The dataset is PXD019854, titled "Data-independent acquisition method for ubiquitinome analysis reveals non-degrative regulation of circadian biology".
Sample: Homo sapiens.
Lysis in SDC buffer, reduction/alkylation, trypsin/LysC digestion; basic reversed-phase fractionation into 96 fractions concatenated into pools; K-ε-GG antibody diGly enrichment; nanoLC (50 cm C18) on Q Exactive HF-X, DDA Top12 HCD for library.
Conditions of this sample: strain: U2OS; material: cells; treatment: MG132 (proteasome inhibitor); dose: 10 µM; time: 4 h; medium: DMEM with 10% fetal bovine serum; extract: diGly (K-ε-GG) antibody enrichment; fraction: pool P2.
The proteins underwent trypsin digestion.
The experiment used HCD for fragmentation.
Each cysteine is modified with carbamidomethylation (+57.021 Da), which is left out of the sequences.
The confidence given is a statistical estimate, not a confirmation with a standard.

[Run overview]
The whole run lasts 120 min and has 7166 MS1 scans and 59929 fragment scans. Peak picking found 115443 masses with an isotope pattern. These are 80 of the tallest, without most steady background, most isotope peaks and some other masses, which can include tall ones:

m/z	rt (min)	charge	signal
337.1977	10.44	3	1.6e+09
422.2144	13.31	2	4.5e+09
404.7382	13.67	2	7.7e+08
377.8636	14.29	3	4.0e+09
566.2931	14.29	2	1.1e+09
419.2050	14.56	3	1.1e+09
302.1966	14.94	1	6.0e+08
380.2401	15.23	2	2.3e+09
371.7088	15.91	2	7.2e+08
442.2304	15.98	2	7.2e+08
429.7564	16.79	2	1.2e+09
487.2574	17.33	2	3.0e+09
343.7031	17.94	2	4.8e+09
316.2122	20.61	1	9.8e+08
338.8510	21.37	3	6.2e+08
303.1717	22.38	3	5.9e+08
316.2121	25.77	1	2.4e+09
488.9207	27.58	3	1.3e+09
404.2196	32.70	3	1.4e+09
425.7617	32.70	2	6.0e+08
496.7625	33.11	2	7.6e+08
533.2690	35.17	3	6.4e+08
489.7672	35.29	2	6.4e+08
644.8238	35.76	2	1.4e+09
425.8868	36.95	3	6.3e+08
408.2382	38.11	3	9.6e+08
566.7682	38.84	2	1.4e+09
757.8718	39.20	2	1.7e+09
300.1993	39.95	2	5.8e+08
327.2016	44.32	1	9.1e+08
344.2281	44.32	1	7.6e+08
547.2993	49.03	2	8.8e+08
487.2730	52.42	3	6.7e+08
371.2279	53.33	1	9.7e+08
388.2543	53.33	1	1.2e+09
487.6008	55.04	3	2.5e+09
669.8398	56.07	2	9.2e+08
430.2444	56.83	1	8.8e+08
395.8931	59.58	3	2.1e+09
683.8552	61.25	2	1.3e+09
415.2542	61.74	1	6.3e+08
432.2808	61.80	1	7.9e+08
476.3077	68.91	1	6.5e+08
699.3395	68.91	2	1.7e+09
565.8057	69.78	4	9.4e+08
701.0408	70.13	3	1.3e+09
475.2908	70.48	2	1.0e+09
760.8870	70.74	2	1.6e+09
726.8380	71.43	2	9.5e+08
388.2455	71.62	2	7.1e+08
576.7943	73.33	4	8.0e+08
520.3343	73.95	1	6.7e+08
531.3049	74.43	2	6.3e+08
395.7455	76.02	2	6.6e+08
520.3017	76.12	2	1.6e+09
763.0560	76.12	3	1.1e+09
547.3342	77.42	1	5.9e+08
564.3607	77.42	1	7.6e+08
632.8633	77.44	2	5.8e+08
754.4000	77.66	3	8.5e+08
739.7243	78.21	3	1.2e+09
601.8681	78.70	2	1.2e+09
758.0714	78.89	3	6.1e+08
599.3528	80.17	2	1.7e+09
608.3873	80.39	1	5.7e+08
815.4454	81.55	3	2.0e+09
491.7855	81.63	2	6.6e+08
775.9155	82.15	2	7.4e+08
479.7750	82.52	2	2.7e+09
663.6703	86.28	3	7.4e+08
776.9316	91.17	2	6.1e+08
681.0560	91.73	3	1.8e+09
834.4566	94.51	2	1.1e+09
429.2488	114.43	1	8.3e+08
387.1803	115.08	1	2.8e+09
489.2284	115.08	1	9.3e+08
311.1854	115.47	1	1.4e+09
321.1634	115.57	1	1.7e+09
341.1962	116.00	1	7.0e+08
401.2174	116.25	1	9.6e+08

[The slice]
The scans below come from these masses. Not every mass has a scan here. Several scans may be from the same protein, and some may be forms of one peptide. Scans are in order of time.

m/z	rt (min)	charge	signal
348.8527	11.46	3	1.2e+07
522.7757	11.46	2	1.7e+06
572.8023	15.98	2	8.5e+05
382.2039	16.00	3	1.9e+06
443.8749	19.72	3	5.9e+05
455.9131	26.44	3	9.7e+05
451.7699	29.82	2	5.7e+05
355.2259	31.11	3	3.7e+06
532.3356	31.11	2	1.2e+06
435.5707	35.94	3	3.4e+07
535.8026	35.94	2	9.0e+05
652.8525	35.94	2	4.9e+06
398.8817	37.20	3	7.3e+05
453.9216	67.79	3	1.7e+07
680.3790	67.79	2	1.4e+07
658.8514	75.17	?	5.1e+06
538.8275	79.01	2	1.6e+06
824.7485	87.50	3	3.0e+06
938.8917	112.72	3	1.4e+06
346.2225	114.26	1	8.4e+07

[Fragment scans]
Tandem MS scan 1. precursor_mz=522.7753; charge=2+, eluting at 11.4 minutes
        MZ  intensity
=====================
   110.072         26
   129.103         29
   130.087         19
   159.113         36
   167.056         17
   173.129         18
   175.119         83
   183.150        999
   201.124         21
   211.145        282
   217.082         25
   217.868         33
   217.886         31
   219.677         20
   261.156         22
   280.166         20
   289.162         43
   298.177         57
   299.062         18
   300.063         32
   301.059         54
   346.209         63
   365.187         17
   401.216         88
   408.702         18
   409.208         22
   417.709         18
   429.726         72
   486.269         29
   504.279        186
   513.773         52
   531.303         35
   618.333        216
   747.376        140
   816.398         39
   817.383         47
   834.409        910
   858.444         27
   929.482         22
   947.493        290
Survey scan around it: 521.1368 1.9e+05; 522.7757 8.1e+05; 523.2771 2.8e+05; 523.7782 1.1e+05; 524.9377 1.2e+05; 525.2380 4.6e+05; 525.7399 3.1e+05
Peptide call: PLSESK[GG]NR
Match probability: 99%
From: Palmitoyltransferase ZDHHC20 (ZDHHC20, Q5W0Z9)
Fragment ions: 173.129 [internal LS-CO], 175.119 [y1], 183.150 [a2], 201.124 [internal LS], 211.145 [b2], 217.082 [internal SE], 280.166 [b3-H2O], 289.162 [y2], 298.177 [b3], 365.187 [y5-H2O++], 408.702 [y6-H2O++], 409.208 [b4-H2O], 417.709 [y6++], 513.773 [precursor-H2O++], 531.303 [y3], 618.333 [y4], 747.376 [y5], 816.398 [y6-H2O], 817.383 [y6-NH3], 834.409 [y6], 929.482 [y7-H2O], 947.493 [y7]

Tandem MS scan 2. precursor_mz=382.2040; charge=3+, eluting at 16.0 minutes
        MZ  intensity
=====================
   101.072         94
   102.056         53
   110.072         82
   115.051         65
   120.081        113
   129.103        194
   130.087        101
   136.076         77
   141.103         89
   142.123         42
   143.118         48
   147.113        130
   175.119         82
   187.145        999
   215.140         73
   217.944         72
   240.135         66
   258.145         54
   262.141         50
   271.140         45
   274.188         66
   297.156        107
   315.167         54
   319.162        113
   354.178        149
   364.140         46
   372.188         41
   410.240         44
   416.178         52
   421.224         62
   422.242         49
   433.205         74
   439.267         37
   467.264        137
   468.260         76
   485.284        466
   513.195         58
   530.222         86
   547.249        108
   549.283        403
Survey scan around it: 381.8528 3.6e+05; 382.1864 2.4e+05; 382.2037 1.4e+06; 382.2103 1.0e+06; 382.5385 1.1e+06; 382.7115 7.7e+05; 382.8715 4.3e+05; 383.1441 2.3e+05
Peptide call: EK[GG]LLNNGDK
Match probability: 99%
From: NADH dehydrogenase [ubiquinone] iron-sulfur protein 8, mitochondrial (NDUFS8, O00217)
Fragment ions: 102.056 [a1], 129.103 [y1-H2O], 130.087 [y1-NH3], 147.113 [y1], 262.141 [y2], 319.162 [y3], 354.178 [b2-H2O], 372.188 [b2], 416.178 [y4-NH3], 433.205 [y4], 467.264 [b3-H2O], 530.222 [y5-NH3], 547.249 [y5]

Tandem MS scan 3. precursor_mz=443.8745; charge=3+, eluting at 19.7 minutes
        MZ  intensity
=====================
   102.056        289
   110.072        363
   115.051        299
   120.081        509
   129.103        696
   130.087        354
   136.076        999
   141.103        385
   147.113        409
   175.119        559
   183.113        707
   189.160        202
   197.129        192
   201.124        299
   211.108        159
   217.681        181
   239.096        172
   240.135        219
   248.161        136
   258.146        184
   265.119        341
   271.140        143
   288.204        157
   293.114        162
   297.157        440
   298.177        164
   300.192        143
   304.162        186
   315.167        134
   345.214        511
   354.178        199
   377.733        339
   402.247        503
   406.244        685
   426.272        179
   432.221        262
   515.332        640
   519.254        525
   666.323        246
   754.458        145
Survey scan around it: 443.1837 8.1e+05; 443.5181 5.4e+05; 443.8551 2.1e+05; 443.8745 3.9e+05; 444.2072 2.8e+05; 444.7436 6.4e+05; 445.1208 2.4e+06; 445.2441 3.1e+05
Peptide call: YEK[GG]EFSQER
Match probability: 99%
From: Palmitoyltransferase ZDHHC20 (ZDHHC20, Q5W0Z9)
Fragment ions: 102.056 [imm E], 120.081 [imm F], 136.076 [imm Y], 175.119 [y1], 265.119 [a2], 293.114 [b2], 304.162 [y2], 432.221 [y3], 519.254 [y4], 666.323 [y5]

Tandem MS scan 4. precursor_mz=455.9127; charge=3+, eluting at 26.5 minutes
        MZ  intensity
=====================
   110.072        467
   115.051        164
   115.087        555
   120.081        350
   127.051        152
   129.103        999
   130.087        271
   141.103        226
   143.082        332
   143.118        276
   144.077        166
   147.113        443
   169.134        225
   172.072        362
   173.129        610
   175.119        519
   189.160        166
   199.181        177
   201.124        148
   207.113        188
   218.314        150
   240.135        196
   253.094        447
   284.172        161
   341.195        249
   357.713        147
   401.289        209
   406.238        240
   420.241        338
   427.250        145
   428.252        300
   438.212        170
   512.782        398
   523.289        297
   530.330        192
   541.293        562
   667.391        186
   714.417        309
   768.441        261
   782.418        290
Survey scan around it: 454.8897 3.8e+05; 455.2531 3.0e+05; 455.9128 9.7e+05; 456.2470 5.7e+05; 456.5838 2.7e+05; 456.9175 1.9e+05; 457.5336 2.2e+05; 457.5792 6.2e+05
Peptide call: NGLGK[GG]DHEILR
Match probability: 99%
From: Alpha-(1,6)-fucosyltransferase (FUT8, Q9BYC5)
Fragment ions: 110.072 [imm H], 144.077 [a2], 172.072 [b2], 175.119 [y1], 401.289 [y3], 512.782 [y7++], 530.330 [y4], 541.293 [y8++], 667.391 [y5], 782.418 [y6]

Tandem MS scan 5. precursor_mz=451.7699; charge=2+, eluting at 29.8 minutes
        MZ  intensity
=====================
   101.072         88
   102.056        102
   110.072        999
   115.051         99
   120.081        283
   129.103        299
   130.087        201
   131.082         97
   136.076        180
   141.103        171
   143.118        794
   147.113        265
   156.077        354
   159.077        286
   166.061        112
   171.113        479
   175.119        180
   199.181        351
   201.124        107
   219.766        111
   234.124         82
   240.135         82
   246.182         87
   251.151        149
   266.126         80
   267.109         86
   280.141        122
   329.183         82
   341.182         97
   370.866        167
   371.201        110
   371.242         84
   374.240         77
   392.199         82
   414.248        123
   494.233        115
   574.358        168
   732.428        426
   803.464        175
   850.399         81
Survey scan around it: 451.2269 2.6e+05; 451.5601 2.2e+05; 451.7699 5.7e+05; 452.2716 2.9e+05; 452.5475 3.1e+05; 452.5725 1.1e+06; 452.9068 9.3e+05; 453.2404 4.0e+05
Peptide call: VASASLQVK
Match probability: 99%
From: Bromodomain adjacent to zinc finger domain protein 2B (BAZ2B, Q9UIF8)
Fragment ions: 101.072 [imm Q], 129.103 [y1-H2O], 130.087 [y1-NH3], 143.118 [a2], 147.113 [y1], 171.113 [b2], 240.135 [b3-H2O], 246.182 [y2], 329.183 [b4], 374.240 [y3], 574.358 [y5], 732.428 [y7], 803.464 [y8]

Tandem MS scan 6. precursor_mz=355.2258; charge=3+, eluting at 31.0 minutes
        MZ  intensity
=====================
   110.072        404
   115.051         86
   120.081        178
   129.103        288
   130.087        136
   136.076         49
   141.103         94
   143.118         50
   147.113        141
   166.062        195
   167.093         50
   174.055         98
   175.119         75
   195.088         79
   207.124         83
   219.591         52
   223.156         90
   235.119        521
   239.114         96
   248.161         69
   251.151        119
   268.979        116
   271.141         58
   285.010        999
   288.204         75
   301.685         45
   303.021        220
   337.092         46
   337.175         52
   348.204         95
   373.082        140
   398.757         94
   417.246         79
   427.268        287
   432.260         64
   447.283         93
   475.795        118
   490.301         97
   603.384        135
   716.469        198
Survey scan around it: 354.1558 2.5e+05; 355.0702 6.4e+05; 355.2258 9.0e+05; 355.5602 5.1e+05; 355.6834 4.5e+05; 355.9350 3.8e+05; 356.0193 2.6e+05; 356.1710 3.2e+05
Peptide call: LPHLLK[GG]TK
Match probability: 99%
From: E3 ubiquitin-protein ligase RNF123 (RNF123, Q5XPI4)
Fragment ions: 110.072 [imm H], 129.103 [y1-H2O], 130.087 [y1-NH3], 147.113 [y1], 248.161 [y2], 348.204 [b3], 427.268 [y6++], 475.795 [y7++], 490.301 [y3], 603.384 [y4], 716.469 [y5]

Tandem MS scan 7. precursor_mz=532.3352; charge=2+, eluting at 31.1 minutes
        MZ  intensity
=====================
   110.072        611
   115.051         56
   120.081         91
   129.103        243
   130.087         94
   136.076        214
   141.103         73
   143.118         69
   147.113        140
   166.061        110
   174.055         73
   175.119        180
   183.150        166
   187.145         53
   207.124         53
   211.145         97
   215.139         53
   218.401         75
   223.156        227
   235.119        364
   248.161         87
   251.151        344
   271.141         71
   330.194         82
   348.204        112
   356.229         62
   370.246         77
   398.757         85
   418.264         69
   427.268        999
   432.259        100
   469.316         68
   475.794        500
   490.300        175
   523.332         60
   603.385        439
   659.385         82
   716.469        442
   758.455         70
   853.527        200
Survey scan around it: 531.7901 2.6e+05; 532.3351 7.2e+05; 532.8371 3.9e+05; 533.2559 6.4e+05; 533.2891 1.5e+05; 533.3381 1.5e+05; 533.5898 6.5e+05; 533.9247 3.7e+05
Same neutral mass as scan 6, in a different charge state and at about the same time. Shared peaks include that scan's b3, y1, y2, y3, y4, y5, y6++ and y7++.
Peptide call: LPHLLK[GG]TK
Match probability: 99%
From: E3 ubiquitin-protein ligase RNF123 (RNF123, Q5XPI4)
Fragment ions: 110.072 [imm H], 129.103 [y1-H2O], 130.087 [y1-NH3], 147.113 [y1], 183.150 [a2], 207.124 [internal PH-CO], 211.145 [b2], 223.156 [internal HL-CO], 235.119 [internal PH], 248.161 [y2], 251.151 [internal HL], 330.194 [b3-H2O], 348.204 [b3], 356.229 [internal LK[GG]], 418.264 [y6-H2O++], 427.268 [y6++], 469.316 [internal LLK[GG]], 475.794 [y7++], 490.300 [y3], 523.332 [precursor-H2O++], 603.385 [y4], 716.469 [y5], 853.527 [y6]

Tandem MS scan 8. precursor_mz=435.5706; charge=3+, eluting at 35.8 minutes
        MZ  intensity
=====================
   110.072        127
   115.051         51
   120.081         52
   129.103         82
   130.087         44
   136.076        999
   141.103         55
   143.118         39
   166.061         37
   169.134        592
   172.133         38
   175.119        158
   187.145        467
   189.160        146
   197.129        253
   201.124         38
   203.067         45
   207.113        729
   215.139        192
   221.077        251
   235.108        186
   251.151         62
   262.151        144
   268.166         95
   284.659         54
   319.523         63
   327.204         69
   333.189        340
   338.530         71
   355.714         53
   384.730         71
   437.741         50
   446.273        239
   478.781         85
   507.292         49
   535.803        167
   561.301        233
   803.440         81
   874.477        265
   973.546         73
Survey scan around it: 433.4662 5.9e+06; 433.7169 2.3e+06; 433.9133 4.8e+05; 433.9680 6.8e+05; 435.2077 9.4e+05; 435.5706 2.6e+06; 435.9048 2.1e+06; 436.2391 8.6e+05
Peptide call: YAPVAK[GG]DLASR
Match probability: 99%
From: Succinate dehydrogenase [ubiquinone] flavoprotein subunit, mitochondrial (SDHA, P31040)
Fragment ions: 136.076 [imm Y], 169.134 [internal PV-CO], 175.119 [y1], 197.129 [internal PV], 207.113 [a2], 235.108 [b2], 262.151 [y2], 268.166 [internal APV], 333.189 [y3], 437.741 [y7++], 446.273 [y4], 535.803 [y9++], 561.301 [y5], 803.440 [y6], 874.477 [y7], 973.546 [y8]

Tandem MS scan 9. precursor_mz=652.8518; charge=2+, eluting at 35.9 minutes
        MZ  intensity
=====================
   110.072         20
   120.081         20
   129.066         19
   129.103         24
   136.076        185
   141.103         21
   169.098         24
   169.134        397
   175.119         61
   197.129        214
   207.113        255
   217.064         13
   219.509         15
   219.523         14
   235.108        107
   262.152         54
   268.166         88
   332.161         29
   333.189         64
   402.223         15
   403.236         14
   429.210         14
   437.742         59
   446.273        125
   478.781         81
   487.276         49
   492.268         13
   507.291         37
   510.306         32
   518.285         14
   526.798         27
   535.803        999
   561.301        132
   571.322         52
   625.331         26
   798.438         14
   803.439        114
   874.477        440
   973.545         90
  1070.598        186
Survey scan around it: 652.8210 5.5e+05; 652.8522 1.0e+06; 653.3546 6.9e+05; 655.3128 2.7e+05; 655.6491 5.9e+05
The same neutral mass as scan 8, at another charge and at about the same time. Shared peaks include that scan's y3, y4, y5, y6, y7, y7++, y8 and y9++.
Peptide call: YAPVAK[GG]DLASR
Match probability: 99%
From: Succinate dehydrogenase [ubiquinone] flavoprotein subunit, mitochondrial (SDHA, P31040)
Fragment ions: 136.076 [imm Y], 141.103 [internal AP-CO], 169.098 [internal AP], 169.134 [internal PV-CO], 175.119 [y1], 197.129 [internal PV], 207.113 [a2], 235.108 [b2], 262.152 [y2], 268.166 [internal APV], 332.161 [b3], 333.189 [y3], 402.223 [y6++], 429.210 [internal AK[GG]D], 437.742 [y7++], 446.273 [y4], 487.276 [y8++], 510.306 [internal PVAK[GG]], 526.798 [y9-H2O++], 535.803 [y9++], 561.301 [y5], 571.322 [y10++], 625.331 [internal PVAK[GG]D], 803.439 [y6], 874.477 [y7], 973.545 [y8], 1070.598 [y9]

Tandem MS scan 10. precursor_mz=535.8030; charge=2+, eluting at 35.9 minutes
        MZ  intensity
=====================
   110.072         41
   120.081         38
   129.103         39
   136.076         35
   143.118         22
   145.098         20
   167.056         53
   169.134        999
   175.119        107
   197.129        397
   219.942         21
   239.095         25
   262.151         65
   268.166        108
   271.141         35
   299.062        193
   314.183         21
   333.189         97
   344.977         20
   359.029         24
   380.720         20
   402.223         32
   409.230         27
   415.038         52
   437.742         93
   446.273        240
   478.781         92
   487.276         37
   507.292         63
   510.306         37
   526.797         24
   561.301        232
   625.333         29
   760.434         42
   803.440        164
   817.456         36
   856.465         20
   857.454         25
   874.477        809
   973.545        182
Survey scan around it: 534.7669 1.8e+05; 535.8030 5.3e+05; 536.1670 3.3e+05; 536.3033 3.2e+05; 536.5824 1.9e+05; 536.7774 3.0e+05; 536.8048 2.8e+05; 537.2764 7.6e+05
Compared with scan 9, this peptide measures about 234.10 Da lighter. The two peak together, so the shorter may have broken off the longer in the ion source. The peaks in common include scan 9's y4, y5, y6, y6++, y7, y7++, y8 and y8++.
Peptide call: PVAK[GG]DLASR
Match probability: 99%
From: Succinate dehydrogenase [ubiquinone] flavoprotein subunit, mitochondrial (SDHA, P31040)
Fragment ions: 169.134 [a2], 175.119 [y1], 197.129 [b2], 262.151 [y2], 268.166 [b3], 314.183 [internal AK[GG]], 333.189 [y3], 402.223 [y6++], 437.742 [y7++], 446.273 [y4], 487.276 [y8++], 510.306 [b4], 526.797 [precursor-H2O++], 561.301 [y5], 625.333 [b5], 803.440 [y6], 856.465 [y7-H2O], 857.454 [y7-NH3], 874.477 [y7], 973.545 [y8]

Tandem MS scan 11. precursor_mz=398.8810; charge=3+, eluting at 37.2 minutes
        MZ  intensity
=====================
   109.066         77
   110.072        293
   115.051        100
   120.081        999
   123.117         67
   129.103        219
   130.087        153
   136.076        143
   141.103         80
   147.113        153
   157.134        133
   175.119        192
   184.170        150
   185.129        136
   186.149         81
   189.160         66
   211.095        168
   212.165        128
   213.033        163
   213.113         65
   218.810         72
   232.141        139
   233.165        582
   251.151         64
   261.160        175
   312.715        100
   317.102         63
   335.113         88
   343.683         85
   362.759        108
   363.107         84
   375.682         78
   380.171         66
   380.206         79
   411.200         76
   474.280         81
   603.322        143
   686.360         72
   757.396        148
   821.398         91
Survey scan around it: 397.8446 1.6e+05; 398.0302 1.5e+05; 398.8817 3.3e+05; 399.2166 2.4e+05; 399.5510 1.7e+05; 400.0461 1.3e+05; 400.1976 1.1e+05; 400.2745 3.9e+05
Peptide call: LFLAM[Oxidation]EK[GG]GR
Match probability: 99%
From: Sphingosine kinase 1 (SPHK1, Q9NYA1)
Fragment ions: 120.081 [imm F], 157.134 [internal LA-CO], 175.119 [y1], 185.129 [internal LA], 232.141 [y2], 233.165 [a2], 261.160 [b2], 343.683 [y5-CH4SO++], 375.682 [y5++], 411.200 [y6++], 474.280 [y3], 603.322 [y4], 686.360 [y5-CH4SO], 757.396 [y6-CH4SO], 821.398 [y6]

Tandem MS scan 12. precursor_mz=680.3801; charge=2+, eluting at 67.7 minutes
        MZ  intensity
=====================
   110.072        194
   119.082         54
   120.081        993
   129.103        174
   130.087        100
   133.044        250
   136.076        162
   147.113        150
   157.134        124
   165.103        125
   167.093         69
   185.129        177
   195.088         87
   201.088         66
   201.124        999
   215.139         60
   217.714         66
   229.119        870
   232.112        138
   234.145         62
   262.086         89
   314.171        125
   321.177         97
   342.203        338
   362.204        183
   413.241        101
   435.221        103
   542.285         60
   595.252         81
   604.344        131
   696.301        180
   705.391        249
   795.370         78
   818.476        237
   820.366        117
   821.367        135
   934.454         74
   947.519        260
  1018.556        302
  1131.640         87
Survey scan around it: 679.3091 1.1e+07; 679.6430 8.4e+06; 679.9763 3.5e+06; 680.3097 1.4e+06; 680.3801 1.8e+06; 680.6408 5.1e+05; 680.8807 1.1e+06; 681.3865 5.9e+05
Peptide call: DILAELTK[GG]SQK
Match probability: 99%
From: E3 ubiquitin-protein ligase RNF123 (RNF123, Q5XPI4)
Fragment ions: 129.103 [y1-H2O], 130.087 [y1-NH3], 147.113 [y1], 157.134 [internal LA-CO], 185.129 [internal LA], 201.088 [internal AE], 201.124 [a2], 215.139 [internal LT], 229.119 [b2], 314.171 [internal LAE], 342.203 [b3], 362.204 [y3], 413.241 [b4], 542.285 [b5], 604.344 [y4], 705.391 [y5], 818.476 [y6], 947.519 [y7], 1018.556 [y8], 1131.640 [y9]
Apparently also in the isolation window: LYGHGYEIFCVTCNSSK, 3+, precursor 678.97. Ions: 234.145 [y2], 321.177 [y3], 435.221 [y4], 595.252 [y5], 696.301 [y6], 795.370 [y7], 820.366 [b7]

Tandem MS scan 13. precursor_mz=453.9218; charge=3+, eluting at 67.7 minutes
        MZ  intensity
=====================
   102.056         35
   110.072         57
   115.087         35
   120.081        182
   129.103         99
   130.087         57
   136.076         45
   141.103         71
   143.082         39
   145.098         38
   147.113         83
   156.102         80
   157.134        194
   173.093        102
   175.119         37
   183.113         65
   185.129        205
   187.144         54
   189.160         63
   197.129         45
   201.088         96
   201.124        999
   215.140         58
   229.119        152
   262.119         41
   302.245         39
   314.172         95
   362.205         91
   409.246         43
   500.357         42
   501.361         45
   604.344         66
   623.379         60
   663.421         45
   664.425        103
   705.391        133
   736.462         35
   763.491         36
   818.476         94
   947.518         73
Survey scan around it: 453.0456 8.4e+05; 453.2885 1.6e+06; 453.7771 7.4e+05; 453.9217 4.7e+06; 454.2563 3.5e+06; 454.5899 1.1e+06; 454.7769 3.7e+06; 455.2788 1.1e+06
Same neutral mass as scan 12, at another charge and at about the same time. Shared peaks include scan 12's b2, y1, y3, y4, y5, y6 and y7.
Peptide call: DILAELTK[GG]SQK
Match probability: 99%
From: E3 ubiquitin-protein ligase RNF123 (RNF123, Q5XPI4)
Fragment ions: 102.056 [imm E], 129.103 [y1-H2O], 130.087 [y1-NH3], 147.113 [y1], 157.134 [internal LA-CO], 173.093 [y3-NH3++], 185.129 [internal LA], 187.144 [internal LT-CO], 197.129 [internal LT-H2O], 201.088 [internal AE], 201.124 [a2], 215.140 [internal LT], 229.119 [b2], 314.172 [internal LAE], 362.205 [y3], 604.344 [y4], 705.391 [y5], 818.476 [y6], 947.518 [y7]

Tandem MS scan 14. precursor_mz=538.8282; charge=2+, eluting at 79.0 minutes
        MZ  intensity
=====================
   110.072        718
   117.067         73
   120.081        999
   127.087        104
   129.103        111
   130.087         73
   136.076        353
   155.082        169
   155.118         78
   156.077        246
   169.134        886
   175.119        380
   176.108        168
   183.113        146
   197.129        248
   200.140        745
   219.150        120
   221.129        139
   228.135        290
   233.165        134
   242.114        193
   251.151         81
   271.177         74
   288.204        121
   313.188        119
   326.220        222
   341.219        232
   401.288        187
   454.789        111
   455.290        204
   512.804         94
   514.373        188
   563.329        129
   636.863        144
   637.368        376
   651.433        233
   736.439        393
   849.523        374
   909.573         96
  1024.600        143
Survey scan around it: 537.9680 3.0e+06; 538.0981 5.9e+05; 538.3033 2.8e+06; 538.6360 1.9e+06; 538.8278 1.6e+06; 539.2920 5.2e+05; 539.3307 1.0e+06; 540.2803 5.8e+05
Peptide call: NLLVSYVLR
Match probability: 90%
From: Immediate early response gene 5-like protein (IER5L, Q5T953)
Fragment ions: 136.076 [imm Y], 175.119 [y1], 200.140 [a2], 228.135 [b2], 271.177 [y2-NH3], 288.204 [y2], 341.219 [b3], 637.368 [y5], 736.439 [y6], 849.523 [y7]

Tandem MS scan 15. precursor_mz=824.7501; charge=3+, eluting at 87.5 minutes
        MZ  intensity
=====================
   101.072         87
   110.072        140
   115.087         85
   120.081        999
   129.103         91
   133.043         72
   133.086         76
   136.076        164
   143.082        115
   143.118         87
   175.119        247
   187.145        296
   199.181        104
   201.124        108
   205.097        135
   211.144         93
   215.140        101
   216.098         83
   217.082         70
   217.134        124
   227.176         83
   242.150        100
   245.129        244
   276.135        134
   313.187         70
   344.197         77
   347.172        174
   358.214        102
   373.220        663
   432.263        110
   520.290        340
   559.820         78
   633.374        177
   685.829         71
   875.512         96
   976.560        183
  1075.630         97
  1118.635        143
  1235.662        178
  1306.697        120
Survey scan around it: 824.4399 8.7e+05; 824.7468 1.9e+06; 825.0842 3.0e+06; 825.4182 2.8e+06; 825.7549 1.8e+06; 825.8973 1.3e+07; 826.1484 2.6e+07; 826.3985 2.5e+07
Peptide call: AAFGLSEAGFNTACVTK[GG]LFPTR
Match probability: 99%
From: Succinate dehydrogenase [ubiquinone] flavoprotein subunit, mitochondrial (SDHA, P31040)
Fragment ions: 115.087 [a2], 120.081 [imm F], 133.043 [imm C(cam)], 143.082 [b2], 175.119 [y1], 201.124 [internal LS], 205.097 [internal FG], 216.098 [internal NT], 217.082 [internal SE], 217.134 [internal FP-CO], 245.129 [internal FP], 276.135 [internal AFG], 347.172 [b4], 358.214 [internal LFP], 373.220 [y3], 520.290 [y4], 633.374 [y5], 875.512 [y6], 976.560 [y7], 1075.630 [y8], 1235.662 [y9], 1306.697 [y10]

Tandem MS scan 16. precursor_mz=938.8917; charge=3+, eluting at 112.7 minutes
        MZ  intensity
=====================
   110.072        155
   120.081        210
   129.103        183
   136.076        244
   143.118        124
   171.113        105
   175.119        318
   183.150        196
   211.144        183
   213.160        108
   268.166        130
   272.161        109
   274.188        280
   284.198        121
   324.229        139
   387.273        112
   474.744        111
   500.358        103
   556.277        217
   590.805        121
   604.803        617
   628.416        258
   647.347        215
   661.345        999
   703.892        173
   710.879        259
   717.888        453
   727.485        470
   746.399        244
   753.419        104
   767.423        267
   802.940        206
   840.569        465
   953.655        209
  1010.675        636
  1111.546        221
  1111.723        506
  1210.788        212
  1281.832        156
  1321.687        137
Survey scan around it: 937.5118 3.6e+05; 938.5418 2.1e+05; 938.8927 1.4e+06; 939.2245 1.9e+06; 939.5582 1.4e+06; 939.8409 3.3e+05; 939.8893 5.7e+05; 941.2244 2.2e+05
Peptide call: LPGLESVDHYPILVAVTGILVQLLVR
Match probability: 99%
From: E3 ubiquitin-protein ligase RNF123 (RNF123, Q5XPI4)
Fragment ions: 110.072 [imm H], 136.076 [imm Y], 143.118 [internal GL-CO], 171.113 [internal GL], 175.119 [y1], 183.150 [a2], 211.144 [b2], 213.160 [internal LV], 268.166 [b3], 272.161 [internal AVT], 274.188 [y2], 284.198 [internal LVA], 324.229 [internal PIL], 387.273 [y3], 474.744 [b9++], 500.358 [y4], 556.277 [b10++], 604.803 [b11++], 628.416 [y5], 661.345 [b12++], 717.888 [b13++], 727.485 [y6], 767.423 [b14++], 802.940 [b15++], 840.569 [y7], 953.655 [y8], 1010.675 [y9], 1111.546 [b10], 1111.723 [y10], 1210.788 [y11], 1281.832 [y12], 1321.687 [b12]

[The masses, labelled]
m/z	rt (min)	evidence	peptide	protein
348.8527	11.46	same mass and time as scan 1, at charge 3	PLSESK[GG]NR	ZDHHC20
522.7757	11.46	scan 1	PLSESK[GG]NR	ZDHHC20
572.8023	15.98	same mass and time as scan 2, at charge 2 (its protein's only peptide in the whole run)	EK[GG]LLNNGDK	NDUFS8 (rests on one peptide)
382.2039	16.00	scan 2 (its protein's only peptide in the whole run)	EK[GG]LLNNGDK	NDUFS8 (rests on one peptide)
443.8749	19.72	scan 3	YEK[GG]EFSQER	ZDHHC20
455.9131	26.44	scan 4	NGLGK[GG]DHEILR	FUT8
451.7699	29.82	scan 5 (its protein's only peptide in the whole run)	VASASLQVK	BAZ2B (rests on one peptide)
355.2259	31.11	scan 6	LPHLLK[GG]TK	RNF123
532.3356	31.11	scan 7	LPHLLK[GG]TK	RNF123
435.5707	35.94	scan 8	YAPVAK[GG]DLASR	SDHA
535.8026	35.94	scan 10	PVAK[GG]DLASR	SDHA
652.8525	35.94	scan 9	YAPVAK[GG]DLASR	SDHA
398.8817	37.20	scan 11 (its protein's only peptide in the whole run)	LFLAM[Oxidation]EK[GG]GR	SPHK1 (rests on one peptide)
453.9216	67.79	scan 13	DILAELTK[GG]SQK	RNF123
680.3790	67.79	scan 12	DILAELTK[GG]SQK	RNF123
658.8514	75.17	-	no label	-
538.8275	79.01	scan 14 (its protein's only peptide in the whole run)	NLLVSYVLR	IER5L (rests on one peptide)
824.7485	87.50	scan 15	AAFGLSEAGFNTACVTK[GG]LFPTR	SDHA
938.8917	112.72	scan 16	LPGLESVDHYPILVAVTGILVQLLVR	RNF123
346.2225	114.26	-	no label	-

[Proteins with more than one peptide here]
- Scans 1 and 3: 2 peptides of Palmitoyltransferase ZDHHC20 (ZDHHC20, Q5W0Z9). These scans cover residues 94-102 and 326-333 of its 365 residues.
- Scans 6, 7, 12, 13 and 16: 3 peptides of E3 ubiquitin-protein ligase RNF123 (RNF123, Q5XPI4). These scans cover residues 799-809, 986-993 and 1137-1162 of its 1314 residues.
- Scans 8, 9, 10 and 15: 3 peptides of Succinate dehydrogenase [ubiquinone] flavoprotein subunit, mitochondrial (SDHA, P31040). These scans cover residues 76-97 and 330-340 of its 664 residues.